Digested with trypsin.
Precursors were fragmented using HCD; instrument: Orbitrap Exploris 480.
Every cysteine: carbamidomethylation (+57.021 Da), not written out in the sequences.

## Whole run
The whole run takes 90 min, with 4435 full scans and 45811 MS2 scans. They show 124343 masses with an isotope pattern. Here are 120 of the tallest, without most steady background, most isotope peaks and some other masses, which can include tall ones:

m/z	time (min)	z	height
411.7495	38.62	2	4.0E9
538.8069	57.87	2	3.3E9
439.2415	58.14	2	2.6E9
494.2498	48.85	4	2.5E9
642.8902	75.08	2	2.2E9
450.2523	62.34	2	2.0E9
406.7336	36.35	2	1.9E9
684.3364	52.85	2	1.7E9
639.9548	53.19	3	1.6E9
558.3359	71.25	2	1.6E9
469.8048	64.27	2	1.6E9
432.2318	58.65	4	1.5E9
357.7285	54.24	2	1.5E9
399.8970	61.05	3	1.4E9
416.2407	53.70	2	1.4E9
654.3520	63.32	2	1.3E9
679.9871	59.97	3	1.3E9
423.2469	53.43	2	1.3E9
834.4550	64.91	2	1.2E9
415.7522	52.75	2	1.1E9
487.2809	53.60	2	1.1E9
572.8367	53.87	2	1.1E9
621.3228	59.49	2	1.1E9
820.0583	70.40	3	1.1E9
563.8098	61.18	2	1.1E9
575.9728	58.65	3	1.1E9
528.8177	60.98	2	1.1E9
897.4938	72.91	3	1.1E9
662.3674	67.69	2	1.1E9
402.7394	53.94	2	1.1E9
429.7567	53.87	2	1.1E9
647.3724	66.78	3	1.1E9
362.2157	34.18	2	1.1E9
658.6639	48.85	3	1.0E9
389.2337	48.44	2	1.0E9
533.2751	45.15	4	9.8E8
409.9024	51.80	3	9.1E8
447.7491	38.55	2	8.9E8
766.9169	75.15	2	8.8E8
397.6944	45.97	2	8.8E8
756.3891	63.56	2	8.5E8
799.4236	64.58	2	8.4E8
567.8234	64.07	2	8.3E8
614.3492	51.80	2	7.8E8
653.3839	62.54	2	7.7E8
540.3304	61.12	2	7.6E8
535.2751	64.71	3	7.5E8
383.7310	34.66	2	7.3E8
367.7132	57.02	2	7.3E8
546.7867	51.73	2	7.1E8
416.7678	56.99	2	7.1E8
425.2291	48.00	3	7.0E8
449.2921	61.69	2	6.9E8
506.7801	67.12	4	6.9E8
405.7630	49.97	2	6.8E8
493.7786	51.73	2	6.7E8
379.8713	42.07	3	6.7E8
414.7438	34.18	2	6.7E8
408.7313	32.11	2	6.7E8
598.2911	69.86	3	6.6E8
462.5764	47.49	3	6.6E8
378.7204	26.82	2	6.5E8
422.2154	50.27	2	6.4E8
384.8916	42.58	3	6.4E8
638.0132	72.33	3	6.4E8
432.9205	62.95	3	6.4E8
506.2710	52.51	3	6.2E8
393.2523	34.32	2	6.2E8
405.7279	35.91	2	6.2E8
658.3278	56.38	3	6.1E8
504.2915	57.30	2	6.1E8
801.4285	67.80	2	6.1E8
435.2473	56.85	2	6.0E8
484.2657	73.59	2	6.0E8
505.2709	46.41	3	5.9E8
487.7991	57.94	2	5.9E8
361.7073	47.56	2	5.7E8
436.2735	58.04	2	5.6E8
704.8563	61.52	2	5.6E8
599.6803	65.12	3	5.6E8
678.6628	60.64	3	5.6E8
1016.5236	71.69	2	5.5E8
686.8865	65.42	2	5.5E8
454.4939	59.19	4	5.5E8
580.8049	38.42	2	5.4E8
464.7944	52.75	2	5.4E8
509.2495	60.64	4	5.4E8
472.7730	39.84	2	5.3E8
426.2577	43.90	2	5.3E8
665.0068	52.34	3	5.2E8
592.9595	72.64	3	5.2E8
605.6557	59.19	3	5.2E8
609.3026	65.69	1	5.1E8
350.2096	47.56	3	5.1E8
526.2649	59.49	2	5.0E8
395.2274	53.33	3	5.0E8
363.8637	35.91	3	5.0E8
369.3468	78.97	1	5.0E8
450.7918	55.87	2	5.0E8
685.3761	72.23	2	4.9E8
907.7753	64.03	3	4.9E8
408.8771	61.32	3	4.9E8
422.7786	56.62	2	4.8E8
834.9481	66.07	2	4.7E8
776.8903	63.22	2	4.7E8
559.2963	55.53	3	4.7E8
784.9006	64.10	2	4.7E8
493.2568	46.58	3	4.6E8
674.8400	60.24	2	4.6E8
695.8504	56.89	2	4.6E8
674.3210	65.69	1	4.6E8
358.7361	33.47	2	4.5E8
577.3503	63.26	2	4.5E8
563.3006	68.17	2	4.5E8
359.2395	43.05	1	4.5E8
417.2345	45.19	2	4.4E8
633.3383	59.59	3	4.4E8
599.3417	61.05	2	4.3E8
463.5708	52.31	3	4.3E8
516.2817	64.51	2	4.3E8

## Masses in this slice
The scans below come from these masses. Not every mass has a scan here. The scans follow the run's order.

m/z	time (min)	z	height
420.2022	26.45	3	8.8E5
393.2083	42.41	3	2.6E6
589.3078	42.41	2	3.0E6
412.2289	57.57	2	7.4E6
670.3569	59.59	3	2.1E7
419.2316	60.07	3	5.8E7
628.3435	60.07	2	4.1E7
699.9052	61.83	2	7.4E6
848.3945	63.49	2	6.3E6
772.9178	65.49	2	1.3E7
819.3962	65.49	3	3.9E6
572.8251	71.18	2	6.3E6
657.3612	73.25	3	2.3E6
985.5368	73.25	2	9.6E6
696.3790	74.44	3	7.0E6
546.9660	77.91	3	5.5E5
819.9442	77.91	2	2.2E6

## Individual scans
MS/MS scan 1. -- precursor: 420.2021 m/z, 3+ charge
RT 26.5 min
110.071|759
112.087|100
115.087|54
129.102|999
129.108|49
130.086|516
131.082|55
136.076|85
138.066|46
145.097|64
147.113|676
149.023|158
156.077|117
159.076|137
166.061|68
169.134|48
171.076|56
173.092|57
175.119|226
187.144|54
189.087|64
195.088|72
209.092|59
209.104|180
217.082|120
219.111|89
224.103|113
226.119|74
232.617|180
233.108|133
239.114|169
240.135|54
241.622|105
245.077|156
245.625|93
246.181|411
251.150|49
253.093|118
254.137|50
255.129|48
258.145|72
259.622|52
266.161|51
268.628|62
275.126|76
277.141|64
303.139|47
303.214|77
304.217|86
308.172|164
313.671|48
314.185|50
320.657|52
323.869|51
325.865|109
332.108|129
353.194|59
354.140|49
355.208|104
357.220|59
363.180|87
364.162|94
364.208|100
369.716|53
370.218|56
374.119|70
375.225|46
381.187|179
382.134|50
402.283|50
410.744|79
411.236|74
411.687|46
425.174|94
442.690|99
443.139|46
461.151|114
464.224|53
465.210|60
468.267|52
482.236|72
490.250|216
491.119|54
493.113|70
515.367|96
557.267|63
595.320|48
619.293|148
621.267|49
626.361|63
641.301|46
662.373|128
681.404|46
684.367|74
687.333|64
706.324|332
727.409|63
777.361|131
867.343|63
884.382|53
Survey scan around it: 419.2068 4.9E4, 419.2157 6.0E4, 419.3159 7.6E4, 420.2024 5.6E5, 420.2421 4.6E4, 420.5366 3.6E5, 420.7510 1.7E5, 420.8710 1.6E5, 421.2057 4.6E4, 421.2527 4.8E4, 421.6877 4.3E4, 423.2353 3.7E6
Rank 1: KDHTASEDEVK
ID confidence: very strong, 99%
Peak labels:
129.102: y1-H2O
110.071: H immonium
147.113: y1
130.086: y1-NH3
246.181: y2
706.324: y6
490.250: y4
232.617: b4-H2O++
381.187: b3
239.114: internal-HT
245.077: internal-ED
619.293: y5
159.076: internal-AS
233.108: b4-NH3++
777.361: y7
332.108: internal-SED
217.082: internal-SE
253.093: internal-DH
461.151: internal-SEDE
241.622: b4++
442.690: b8++
364.162: b3-NH3
363.180: b3-H2O
226.119: b2-H2O
482.236: b4
374.119: internal-EDE
145.097: internal-TA-CO
189.087: internal-SE-CO
277.141: b5++
867.343: b8-NH3
268.628: b5-NH3++
465.210: b4-NH3
353.194: a3
173.092: internal-TA
131.082: internal-AS-CO
464.224: b4-H2O
884.382: b8
320.657: b6++
354.140: internal-DHT
375.225: y3

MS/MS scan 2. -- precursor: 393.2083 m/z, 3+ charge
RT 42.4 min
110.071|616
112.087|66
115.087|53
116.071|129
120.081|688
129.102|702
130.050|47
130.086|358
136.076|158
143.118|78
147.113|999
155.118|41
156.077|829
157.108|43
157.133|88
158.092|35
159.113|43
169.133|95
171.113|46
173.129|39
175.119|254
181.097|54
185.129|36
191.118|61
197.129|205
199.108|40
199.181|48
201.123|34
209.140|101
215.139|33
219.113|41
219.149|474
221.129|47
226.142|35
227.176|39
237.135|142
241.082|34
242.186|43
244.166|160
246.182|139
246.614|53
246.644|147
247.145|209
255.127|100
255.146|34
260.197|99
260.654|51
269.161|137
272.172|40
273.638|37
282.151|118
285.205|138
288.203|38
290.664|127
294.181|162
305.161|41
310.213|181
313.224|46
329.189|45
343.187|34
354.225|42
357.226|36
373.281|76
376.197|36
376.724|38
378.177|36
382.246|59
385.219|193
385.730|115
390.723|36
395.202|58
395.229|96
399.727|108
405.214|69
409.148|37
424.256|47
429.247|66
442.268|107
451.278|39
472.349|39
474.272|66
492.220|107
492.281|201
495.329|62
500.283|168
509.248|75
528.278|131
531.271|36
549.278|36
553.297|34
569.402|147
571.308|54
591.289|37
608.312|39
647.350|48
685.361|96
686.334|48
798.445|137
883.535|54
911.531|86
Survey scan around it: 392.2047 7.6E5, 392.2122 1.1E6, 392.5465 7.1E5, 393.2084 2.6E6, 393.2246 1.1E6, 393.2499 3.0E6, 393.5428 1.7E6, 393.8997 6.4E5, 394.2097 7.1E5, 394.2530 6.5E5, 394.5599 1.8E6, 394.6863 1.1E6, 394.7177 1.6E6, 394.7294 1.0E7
Rank 1: KLAEEDPTFK
ID confidence: very strong, 99%
Peak labels:
147.113: y1
129.102: y1-H2O
120.081: F immonium
130.086: y1-NH3
492.281: y4
294.181: y2
246.644: y4++
442.268: b4
395.229: y3
474.272: y4-H2O
571.308: b5
686.334: b6
424.256: b4-H2O
313.224: b3
242.186: b2
553.297: b5-H2O

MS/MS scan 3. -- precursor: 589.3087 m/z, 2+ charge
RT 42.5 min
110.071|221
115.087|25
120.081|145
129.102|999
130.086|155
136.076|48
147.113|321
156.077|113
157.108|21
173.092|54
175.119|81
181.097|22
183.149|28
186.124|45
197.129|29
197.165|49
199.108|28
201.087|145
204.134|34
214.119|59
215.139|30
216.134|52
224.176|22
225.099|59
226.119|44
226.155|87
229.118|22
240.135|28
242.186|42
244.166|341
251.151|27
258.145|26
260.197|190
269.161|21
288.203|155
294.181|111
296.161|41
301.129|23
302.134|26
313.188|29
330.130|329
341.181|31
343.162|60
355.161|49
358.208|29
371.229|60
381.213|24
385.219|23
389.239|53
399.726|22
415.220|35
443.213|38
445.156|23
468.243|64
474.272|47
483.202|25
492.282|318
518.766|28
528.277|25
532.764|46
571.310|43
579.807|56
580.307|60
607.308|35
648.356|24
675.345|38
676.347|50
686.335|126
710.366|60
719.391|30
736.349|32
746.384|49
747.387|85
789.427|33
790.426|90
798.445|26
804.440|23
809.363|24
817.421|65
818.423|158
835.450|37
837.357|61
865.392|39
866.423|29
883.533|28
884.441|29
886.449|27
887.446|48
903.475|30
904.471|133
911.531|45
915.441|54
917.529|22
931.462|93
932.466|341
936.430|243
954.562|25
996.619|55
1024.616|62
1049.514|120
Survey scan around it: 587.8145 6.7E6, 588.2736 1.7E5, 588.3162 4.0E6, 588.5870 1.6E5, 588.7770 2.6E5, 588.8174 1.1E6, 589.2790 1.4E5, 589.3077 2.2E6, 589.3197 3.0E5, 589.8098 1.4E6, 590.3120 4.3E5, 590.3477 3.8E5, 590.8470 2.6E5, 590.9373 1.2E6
The same neutral mass as scan 2, at another charge and at about the same time. The peaks in common include that scan's b2, b5, b6, y1, y2 and y4.
Rank 1: KLAEEDPTFK
ID confidence: very strong, 99%
Peak labels:
129.102: y1-H2O
330.130: internal-AEE
147.113: y1
492.282: y4
936.430: y8
130.086: y1-NH3
120.081: F immonium
686.335: b6
1049.514: y9
294.181: y2
580.307: parent-H2O++
474.272: y4-H2O
571.310: b5
242.186: b2
865.392: y7
443.213: internal-LAEE
607.308: y5
736.349: y6
884.441: b8
866.423: b8-H2O
445.156: internal-AEED
224.176: b2-H2O

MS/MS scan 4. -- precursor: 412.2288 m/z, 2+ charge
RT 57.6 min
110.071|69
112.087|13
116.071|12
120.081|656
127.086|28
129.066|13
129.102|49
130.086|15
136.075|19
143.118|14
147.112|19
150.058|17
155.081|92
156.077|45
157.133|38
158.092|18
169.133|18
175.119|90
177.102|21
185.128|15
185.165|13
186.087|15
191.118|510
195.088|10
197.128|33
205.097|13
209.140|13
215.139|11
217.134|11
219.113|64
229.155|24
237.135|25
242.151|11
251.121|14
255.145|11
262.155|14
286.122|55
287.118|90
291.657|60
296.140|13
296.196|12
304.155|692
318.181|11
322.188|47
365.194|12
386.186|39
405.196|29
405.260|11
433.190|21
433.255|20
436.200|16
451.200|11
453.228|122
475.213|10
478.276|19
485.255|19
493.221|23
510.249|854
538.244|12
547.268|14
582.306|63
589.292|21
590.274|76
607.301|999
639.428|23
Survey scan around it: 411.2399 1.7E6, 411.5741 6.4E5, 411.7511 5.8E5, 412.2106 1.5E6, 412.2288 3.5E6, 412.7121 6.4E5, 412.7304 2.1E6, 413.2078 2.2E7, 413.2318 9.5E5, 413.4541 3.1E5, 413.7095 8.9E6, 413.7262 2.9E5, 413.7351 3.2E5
Rank 1: AGIPVVHM
ID confidence: strong, 85%
Runners-up: another sequence or form, very weak, 15%
Peak labels:
287.118: y2
110.071: H immonium
582.306: y5
291.657: y5++
386.186: y3
485.255: y4
150.058: y1
129.066: b2
242.151: b3

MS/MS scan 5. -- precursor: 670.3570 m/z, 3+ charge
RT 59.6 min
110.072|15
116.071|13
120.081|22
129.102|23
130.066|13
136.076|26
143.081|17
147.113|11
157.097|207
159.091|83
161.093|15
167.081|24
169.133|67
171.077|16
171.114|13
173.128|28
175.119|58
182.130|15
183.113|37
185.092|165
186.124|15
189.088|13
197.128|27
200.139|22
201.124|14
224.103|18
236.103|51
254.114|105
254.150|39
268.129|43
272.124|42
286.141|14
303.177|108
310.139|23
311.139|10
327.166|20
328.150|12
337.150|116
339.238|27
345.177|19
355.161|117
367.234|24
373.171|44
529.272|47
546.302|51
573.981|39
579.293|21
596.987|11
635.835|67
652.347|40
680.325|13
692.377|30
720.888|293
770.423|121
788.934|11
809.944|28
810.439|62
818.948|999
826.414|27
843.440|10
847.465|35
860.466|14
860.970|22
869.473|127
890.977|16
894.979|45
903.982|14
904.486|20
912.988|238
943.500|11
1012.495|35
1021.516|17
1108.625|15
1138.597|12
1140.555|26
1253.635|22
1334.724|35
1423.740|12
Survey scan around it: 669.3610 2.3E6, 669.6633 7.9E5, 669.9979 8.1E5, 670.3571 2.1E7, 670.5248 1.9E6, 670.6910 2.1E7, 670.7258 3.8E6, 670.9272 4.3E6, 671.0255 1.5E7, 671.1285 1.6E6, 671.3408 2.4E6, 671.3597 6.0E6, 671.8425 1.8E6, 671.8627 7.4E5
Rank 1: SPSTPVGIIQWGTRPEQR
ID confidence: very strong, 99%
Peak labels:
818.948: y14++
720.888: y12++
912.988: y16++
157.097: a2
185.092: b2
869.473: y15++
770.423: y13++
355.161: b4-H2O
303.177: y2
254.114: b3-H2O
159.091: W immonium
635.835: y10++
169.133: internal-PV-CO
810.439: y14-NH3++
175.119: y1
529.272: y4
373.171: b4
268.129: internal-PST-H2O
272.124: b3
254.150: internal-PVG
1012.495: y8-NH3
692.377: y11++
809.944: y14-H2O++
826.414: y7-NH3
197.128: internal-PV
1140.555: y9-NH3
367.234: internal-PVGI
167.081: b2-H2O
860.970: y15-H2O++ isotope
1253.635: y10-NH3
579.293: y9++
904.486: y16-H2O++ isotope
345.177: a4
171.077: internal-ST-H2O
161.093: internal-ST-CO
903.982: y16-H2O++
286.141: internal-PST
860.466: y15-H2O++
171.114: internal-GI
189.088: internal-ST
1423.740: y12-NH3
843.440: y7

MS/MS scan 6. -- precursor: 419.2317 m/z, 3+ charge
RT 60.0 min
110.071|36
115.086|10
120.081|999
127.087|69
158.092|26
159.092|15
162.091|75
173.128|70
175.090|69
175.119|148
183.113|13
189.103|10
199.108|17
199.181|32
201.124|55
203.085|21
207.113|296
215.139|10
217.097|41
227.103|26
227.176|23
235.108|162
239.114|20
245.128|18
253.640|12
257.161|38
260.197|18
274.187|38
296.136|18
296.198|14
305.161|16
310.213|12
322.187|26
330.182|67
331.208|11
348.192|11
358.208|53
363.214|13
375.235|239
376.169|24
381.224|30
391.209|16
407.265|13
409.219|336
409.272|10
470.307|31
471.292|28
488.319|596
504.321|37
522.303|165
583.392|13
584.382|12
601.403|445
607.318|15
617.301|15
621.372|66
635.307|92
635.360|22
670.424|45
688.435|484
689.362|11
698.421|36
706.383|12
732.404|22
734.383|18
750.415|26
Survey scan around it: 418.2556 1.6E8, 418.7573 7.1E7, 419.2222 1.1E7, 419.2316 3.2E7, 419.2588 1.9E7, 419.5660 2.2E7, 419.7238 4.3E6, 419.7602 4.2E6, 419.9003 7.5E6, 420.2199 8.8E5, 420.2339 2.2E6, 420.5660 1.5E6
Rank 1: HTGLPEVLSFR
ID confidence: very strong, 99%
Peak labels:
120.081: F immonium
409.219: b4
522.303: y4
175.119: y1
330.182: internal-LSF-H2O
621.372: y5
110.071: H immonium
381.224: a4
158.092: y1-NH3
750.415: y6
322.187: y2
732.404: y6-H2O
239.114: b2
734.383: b7
296.136: b3
305.161: y2-NH3
391.209: b4-H2O
617.301: b6-H2O
253.640: b5++
706.383: a7
348.192: internal-LSF

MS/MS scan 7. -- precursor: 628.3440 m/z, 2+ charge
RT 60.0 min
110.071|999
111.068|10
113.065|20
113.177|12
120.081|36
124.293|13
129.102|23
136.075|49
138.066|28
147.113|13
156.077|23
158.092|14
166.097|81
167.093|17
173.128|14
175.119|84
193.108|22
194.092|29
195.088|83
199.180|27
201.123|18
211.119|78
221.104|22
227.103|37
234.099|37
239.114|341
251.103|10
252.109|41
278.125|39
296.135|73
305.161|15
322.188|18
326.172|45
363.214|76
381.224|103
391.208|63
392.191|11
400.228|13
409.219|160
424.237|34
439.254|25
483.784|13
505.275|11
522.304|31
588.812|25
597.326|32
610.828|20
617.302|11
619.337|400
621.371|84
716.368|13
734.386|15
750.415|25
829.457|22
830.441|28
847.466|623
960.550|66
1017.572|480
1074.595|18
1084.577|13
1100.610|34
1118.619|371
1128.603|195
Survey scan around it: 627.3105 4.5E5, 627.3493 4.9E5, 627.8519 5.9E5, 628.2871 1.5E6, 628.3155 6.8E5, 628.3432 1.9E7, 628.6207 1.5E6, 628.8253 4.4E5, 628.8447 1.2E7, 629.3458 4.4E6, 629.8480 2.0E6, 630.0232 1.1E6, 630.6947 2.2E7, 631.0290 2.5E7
The same neutral mass as scan 6, at another charge and at about the same time. The peaks in common include scan 6's b3, b4, b7, y1, y2, y4, y5 and y6.
Rank 1: HTGLPEVLSFR
ID confidence: very strong, 99%
Peak labels:
110.071: H immonium
847.466: b8
1017.572: y9
619.337: parent-H2O++
1118.619: y10
239.114: b2
409.219: b4
381.224: a4
175.119: y1
621.371: y5
211.119: a2
296.135: b3
960.550: y8
391.208: b4-H2O
326.172: internal-PEV
278.125: b3-H2O
227.103: internal-PE
120.081: F immonium
1100.610: y10-H2O
424.237: b8++
522.304: y4
830.441: y7-NH3
439.254: internal-LPEV
750.415: y6
221.104: b2-H2O
829.457: b8-H2O
322.188: y2
201.123: internal-LS
305.161: y2-NH3
734.386: b7
158.092: y1-NH3
173.128: internal-LS-CO
716.368: b7-H2O
392.191: y3-NH3
617.302: b6-H2O
505.275: y4-NH3

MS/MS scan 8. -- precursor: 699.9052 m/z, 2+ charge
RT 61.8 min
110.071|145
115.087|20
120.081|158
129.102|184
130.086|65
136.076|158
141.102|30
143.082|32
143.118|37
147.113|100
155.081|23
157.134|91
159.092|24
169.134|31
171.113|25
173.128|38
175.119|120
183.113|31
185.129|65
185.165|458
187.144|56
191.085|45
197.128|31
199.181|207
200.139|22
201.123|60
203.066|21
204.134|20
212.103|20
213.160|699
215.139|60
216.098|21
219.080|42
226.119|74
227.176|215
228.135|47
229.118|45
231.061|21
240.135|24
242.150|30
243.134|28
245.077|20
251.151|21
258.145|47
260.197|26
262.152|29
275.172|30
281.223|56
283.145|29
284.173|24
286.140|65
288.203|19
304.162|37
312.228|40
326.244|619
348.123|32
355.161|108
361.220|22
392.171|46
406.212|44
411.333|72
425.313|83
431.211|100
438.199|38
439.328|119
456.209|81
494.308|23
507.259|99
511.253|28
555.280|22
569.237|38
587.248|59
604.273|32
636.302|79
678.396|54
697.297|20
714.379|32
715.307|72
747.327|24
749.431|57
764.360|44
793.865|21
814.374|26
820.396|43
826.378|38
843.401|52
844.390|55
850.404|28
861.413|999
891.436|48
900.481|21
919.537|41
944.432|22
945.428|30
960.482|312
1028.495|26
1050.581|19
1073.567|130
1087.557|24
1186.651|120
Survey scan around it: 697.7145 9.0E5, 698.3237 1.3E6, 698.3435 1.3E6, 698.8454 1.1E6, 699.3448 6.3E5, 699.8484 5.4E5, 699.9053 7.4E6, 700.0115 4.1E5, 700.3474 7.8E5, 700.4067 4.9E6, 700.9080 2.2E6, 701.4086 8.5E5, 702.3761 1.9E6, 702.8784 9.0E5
Rank 1: IVLIVPQETMQK
ID confidence: very strong, 99%
Peak labels:
861.413: y7
213.160: b2
326.244: b3
185.165: a2
960.482: y8
227.176: internal-LI
199.181: internal-LI-CO
129.102: y1-H2O
1073.567: y9
1186.651: y10
439.328: b4
355.161: internal-PQE
431.211: y7++
147.113: y1
507.259: y4
425.313: internal-VLIV
456.209: internal-PQET
636.302: y5
226.119: internal-PQ
715.307: internal-PQETMQ
411.333: a4
130.086: y1-NH3
587.248: internal-PQETM
844.390: y7-NH3
843.401: y7-H2O
258.145: y2-NH3
764.360: y6
406.212: y3
197.128: internal-VP
169.134: internal-VP-CO
275.172: y2

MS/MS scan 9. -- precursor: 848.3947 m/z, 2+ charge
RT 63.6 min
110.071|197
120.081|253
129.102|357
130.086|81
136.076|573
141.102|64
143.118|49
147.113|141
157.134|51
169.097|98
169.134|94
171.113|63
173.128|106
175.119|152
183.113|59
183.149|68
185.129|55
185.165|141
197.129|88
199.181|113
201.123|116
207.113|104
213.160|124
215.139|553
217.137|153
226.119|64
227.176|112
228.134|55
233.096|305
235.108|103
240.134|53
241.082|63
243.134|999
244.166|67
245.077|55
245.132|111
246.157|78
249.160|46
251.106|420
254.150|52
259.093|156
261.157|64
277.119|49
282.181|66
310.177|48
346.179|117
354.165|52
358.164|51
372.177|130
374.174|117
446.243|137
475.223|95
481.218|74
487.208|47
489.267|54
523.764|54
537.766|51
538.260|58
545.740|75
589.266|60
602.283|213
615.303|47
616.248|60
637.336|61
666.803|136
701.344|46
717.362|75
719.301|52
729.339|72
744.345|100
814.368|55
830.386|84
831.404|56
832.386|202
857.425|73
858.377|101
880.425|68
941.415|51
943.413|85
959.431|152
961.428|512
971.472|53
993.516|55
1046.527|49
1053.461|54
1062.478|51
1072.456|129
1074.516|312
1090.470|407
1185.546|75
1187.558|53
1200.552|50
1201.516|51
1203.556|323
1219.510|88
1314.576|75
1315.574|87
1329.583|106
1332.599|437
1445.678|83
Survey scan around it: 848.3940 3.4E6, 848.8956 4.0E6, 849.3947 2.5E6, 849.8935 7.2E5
Rank 1: IEMTNKDELEELMT
ID confidence: very strong, 99%
Peak labels:
243.134: b2
215.139: a2
961.428: b8
1332.599: b11
251.106: y2
1203.556: b10
1074.516: b9
233.096: y2-H2O
602.283: b10++
832.386: b7
259.093: internal-EE
217.137: internal-LM-CO
666.803: b11++
372.177: internal-ELE
374.174: b3
346.179: a3
245.132: internal-LM
475.223: b4
1315.574: b11-NH3
943.413: b8-H2O
1445.678: b12
1185.546: b10-H2O
717.362: b6
481.218: b8++
241.082: internal-EE-H2O
589.266: b5
245.077: internal-DE
354.165: internal-ELE-H2O
537.766: b9++
358.164: internal-DEL
1046.527: a9
487.208: internal-DELE

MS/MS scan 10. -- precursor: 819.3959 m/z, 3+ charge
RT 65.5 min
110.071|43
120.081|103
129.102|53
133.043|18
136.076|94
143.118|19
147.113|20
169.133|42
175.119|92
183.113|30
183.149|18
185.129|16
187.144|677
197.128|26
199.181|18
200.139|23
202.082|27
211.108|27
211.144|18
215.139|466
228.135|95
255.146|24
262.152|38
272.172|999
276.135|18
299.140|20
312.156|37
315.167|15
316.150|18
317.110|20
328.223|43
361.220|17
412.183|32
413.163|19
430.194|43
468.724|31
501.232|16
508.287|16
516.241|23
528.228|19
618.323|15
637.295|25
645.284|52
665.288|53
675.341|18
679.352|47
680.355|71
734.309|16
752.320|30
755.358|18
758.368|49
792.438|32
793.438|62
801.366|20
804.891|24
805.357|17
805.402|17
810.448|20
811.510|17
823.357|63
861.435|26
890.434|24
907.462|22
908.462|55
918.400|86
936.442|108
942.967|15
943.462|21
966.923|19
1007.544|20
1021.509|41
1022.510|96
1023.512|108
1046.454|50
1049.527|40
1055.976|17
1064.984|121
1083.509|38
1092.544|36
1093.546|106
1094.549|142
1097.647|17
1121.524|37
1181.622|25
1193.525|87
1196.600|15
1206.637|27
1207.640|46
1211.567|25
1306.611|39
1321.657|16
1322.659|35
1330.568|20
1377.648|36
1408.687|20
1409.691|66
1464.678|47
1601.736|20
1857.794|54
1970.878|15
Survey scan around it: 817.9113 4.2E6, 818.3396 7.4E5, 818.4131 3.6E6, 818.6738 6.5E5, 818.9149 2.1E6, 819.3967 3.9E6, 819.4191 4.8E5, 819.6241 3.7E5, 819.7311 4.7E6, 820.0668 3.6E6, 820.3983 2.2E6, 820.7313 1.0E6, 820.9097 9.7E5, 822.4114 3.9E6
Rank 1: TILPVDSEHSAIFQCLEEDPR
ID confidence: very strong, 99%
Peak labels:
272.172: y2
187.144: a2
215.139: b2
1064.984: y18++
120.081: F immonium
175.119: y1
1193.525: y9
918.400: y7
665.288: internal-PVDSEH
645.284: y5
1046.454: y8
758.368: y6
1464.678: y12
110.071: H immonium
328.223: b3
1306.611: y10
1121.524: y19++
312.156: internal-PVD
1377.648: y11
197.128: b2-H2O
255.146: y2-NH3
516.241: y4
1601.736: y13
801.366: y13++
528.228: internal-PVDSE
966.923: y16++
183.149: internal-LP-CO
133.043: C(cam) immonium
276.135: internal-FQ
211.144: internal-LP
1055.976: y18-H2O++
185.129: internal-AI
Likely interfering peptide: LNSDLANDLGNFVSR [z=2] - b2 228.135, y2 262.152, b3 315.167, y3 361.220, b4 430.194, y4 508.287, y6 679.352, y7 792.438, y8 907.462, y9 1021.509, y10 1092.544

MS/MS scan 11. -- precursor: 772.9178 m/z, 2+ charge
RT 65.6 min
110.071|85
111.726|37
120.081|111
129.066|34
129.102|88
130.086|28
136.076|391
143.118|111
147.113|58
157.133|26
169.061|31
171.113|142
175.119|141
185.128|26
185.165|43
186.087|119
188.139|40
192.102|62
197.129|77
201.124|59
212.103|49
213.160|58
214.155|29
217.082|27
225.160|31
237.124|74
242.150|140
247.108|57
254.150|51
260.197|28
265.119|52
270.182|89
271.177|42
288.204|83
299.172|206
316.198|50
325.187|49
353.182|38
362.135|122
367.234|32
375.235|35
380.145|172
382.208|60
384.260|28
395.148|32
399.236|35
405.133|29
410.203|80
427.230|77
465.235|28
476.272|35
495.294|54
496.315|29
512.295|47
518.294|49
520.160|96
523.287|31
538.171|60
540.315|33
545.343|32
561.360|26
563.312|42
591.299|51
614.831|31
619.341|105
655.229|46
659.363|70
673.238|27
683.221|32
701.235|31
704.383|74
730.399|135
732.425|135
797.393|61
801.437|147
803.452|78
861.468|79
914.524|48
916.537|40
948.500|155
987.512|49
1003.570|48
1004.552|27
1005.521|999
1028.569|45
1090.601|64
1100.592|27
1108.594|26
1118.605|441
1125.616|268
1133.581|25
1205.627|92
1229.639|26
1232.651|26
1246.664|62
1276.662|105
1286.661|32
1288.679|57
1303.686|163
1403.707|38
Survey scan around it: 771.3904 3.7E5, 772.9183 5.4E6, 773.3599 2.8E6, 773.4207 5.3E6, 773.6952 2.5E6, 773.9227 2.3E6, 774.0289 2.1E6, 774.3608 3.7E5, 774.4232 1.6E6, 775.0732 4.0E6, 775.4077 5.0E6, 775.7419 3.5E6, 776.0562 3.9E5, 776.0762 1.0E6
Rank 1: GALGQIGSELTTELR
ID confidence: very strong, 99%
Peak labels:
1005.521: y9
1118.605: y10
299.172: b4
1303.686: y12
948.500: y8
171.113: internal-LG
175.119: y1
242.150: b3
732.425: y6
186.087: internal-GQ
143.118: internal-LG-CO
619.341: y5
288.204: y2
410.203: b5-NH3
861.468: y7
427.230: b5
1246.664: y11
987.512: y9-H2O
518.294: y4
271.177: y2-NH3
399.236: y3-H2O
129.066: b2
540.315: b6
1286.661: y12-NH3
614.831: y11-H2O++
523.287: b6-NH3
214.155: a3
217.082: internal-SE
1100.592: y10-H2O
185.128: internal-AL
157.133: internal-AL-CO
1229.639: y11-NH3

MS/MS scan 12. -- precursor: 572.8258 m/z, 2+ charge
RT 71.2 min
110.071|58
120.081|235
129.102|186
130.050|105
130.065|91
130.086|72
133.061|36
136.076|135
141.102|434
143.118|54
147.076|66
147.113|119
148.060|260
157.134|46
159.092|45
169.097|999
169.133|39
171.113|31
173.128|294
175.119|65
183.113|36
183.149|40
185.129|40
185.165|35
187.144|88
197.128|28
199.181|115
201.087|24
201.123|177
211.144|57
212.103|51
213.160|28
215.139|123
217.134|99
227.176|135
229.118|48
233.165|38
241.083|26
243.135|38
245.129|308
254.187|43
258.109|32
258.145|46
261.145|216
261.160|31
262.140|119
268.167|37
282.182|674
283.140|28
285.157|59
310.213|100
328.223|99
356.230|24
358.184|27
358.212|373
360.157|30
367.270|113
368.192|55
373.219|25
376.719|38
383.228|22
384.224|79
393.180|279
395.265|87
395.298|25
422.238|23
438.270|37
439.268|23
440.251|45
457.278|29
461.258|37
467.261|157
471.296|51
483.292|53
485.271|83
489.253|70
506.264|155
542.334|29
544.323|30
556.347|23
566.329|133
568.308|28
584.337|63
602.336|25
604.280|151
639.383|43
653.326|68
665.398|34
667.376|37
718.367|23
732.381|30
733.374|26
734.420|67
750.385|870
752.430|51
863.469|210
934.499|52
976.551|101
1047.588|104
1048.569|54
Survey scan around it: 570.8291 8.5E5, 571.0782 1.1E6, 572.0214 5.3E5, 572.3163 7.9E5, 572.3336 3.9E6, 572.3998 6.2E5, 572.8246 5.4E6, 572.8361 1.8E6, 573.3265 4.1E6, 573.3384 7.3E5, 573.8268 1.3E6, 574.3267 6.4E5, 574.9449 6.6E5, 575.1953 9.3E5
Rank 1: PAIIPFIMDK
ID confidence: very strong, 99%
Peak labels:
169.097: b2
750.385: y6
282.182: b3
141.102: a2
358.212: internal-IPF
245.129: internal-PF
393.180: y3
120.081: F immonium
863.469: y7
129.102: y1-H2O
506.264: y4
604.280: internal-PFIMD
227.176: internal-II
262.140: y2
147.113: y1
199.181: internal-II-CO
367.270: a4
1047.588: y9
976.551: y8
217.134: internal-PF-CO
395.265: b4
130.086: y1-NH3
489.253: internal-PFIM
653.326: y5
211.144: internal-IP
471.296: internal-IIPF
157.134: internal-AI-CO
639.383: b6
254.187: a3
185.129: internal-AI
183.149: internal-IP-CO
233.165: internal-FI-CO
261.160: internal-FI
732.381: y6-H2O
360.157: internal-IMD

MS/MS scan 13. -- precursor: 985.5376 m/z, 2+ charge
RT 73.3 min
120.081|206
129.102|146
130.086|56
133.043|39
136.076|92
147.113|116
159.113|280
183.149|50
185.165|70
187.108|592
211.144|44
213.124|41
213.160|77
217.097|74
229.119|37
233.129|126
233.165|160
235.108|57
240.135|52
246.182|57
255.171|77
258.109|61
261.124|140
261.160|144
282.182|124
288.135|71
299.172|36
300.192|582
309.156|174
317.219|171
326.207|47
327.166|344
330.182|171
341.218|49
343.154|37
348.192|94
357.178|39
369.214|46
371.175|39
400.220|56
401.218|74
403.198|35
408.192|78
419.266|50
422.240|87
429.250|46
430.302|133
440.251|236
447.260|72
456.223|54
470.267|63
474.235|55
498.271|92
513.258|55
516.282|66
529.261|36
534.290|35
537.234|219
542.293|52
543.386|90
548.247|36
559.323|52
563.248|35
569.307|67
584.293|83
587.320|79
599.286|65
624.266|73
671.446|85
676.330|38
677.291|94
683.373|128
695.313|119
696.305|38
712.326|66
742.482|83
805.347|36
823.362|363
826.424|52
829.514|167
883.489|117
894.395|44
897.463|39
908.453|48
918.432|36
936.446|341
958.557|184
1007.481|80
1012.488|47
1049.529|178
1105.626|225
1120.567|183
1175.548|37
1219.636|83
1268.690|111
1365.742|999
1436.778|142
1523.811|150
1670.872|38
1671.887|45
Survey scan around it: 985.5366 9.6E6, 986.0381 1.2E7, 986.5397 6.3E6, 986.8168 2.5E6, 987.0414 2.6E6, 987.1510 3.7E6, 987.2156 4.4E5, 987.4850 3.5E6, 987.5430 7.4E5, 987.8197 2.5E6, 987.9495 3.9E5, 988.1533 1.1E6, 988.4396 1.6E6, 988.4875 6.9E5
Rank 1: SVLFSAPYFESAQIIAVK
ID confidence: very strong, 99%
Peak labels:
1365.742: y12
187.108: b2
300.192: b3
159.113: a2
1105.626: y10
537.234: internal-PYFE
120.081: F immonium
958.557: y9
317.219: y3
330.182: internal-LFS-H2O
829.514: y8
233.165: internal-LF-CO
1523.811: y14
129.102: y1-H2O
261.160: internal-LF
1436.778: y13
261.124: internal-PY
430.302: y4
683.373: y12++
233.129: internal-PY-CO
282.182: b3-H2O
147.113: y1
1268.690: y11
348.192: internal-LFS
136.076: Y immonium
543.386: y5
671.446: y6
742.482: y7
587.320: b6-H2O
408.192: internal-PYF
213.160: internal-VL
217.097: internal-FS-H2O
624.266: internal-PYFES
447.260: b4
185.165: internal-VL-CO
516.282: b5-H2O
246.182: y2
235.108: internal-FS
400.220: internal-SAQI
130.086: y1-NH3
419.266: a4
429.250: b4-H2O
1671.887: y15 isotope
1670.872: y15
534.290: b5
403.198: internal-FSAP

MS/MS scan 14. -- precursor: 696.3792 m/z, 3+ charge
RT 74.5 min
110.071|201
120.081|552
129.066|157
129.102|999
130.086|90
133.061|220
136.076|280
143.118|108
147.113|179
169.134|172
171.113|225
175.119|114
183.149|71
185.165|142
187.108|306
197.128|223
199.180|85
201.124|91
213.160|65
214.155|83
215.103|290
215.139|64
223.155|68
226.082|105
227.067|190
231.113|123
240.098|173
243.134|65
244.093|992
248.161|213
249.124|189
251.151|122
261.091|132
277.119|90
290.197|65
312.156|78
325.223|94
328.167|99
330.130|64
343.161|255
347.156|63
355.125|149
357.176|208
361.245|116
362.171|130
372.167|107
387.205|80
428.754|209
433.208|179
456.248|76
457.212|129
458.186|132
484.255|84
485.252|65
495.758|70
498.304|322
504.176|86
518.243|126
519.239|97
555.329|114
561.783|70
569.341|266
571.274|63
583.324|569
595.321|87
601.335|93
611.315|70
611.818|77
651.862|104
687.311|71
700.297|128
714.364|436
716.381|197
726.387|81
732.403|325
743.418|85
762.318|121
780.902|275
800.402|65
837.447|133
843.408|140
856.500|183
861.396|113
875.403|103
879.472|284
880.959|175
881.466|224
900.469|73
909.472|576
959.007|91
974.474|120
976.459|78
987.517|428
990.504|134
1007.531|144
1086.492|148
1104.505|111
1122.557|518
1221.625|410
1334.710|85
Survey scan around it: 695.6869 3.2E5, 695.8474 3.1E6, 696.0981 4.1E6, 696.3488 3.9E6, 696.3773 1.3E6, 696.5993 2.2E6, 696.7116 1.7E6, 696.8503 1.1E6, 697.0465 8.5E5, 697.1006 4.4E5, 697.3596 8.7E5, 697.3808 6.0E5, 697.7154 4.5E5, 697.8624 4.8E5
Rank 1: IGVGSLEELFADIPESVRR
ID confidence: very strong, 99%
Peak labels:
909.472: y16++
120.081: F immonium
987.517: y18++
780.902: y13++
171.113: b2
881.466: y15++ isotope
428.754: y7++
716.381: y12++
856.500: y7
880.959: y15++
837.447: y14++
175.119: y1
143.118: a2
651.862: y11++
959.007: y17++
595.321: y10++
743.418: y6
726.387: y6-NH3
900.469: y16-H2O++
Likely interfering peptide: EFKPVMEQDVDQIVDQFYAHITK [z=4] - y1 147.113, y2 248.161, b2 277.119, y3 361.245, y4 498.304, y5 569.341, b5 601.335, y6 732.403, y7 879.472, y8 1007.531, b9 1104.505, y9 1122.557, y10 1221.625, y11 1334.710

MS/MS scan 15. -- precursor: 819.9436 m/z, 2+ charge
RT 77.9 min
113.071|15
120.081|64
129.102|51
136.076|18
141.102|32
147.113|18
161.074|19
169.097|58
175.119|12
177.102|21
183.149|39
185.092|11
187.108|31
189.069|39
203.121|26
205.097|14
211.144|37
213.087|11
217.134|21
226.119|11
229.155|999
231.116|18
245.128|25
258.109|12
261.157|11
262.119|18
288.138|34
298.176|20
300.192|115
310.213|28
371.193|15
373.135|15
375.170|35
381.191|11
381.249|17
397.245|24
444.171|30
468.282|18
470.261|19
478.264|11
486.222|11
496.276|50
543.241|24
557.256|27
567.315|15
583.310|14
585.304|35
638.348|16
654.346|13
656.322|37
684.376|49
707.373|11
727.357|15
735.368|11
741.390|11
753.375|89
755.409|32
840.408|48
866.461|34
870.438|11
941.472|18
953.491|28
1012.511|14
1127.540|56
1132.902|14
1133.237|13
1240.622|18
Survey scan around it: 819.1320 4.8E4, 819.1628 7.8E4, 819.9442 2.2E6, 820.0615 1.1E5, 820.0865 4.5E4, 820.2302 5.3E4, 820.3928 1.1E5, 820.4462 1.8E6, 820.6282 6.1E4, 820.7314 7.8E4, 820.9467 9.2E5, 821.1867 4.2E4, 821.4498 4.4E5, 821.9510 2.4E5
Rank 1: GMVSPLVADAADIVAPI
ID confidence: very strong, 99%
Peak labels:
229.155: y2
300.192: y3
169.097: internal-AP
1127.540: b12
496.276: internal-PLVAD
684.376: b7
189.069: b2
211.144: y2-H2O
375.170: b4
585.304: b6
866.461: y9-H2O
288.138: b3
141.102: internal-AP-CO
755.409: b8
187.108: internal-VS
310.213: internal-PLV
203.121: internal-MV-CO
397.245: internal-VSPL
298.176: internal-SPL
161.074: a2
941.472: b10
231.116: internal-MV
1240.622: b13
381.249: y4-H2O
567.315: internal-PLVADA
373.135: internal-DAAD
371.193: internal-AADI
1012.511: b11
258.109: internal-ADA
870.438: b9
185.092: internal-SP

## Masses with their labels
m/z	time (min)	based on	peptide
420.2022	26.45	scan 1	KDHTASEDEVK
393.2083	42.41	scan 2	KLAEEDPTFK
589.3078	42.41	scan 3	KLAEEDPTFK
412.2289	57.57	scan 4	AGIPVVHM
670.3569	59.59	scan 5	SPSTPVGIIQWGTRPEQR
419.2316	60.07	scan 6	HTGLPEVLSFR
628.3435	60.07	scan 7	HTGLPEVLSFR
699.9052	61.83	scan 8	IVLIVPQETMQK
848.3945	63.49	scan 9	IEMTNKDELEELMT
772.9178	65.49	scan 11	GALGQIGSELTTELR
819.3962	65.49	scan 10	TILPVDSEHSAIFQCLEEDPR
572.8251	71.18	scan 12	PAIIPFIMDK
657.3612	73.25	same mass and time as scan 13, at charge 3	SVLFSAPYFESAQIIAVK
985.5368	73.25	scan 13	SVLFSAPYFESAQIIAVK
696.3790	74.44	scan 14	IGVGSLEELFADIPESVRR
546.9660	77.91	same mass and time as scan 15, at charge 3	GMVSPLVADAADIVAPI
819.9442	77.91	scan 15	GMVSPLVADAADIVAPI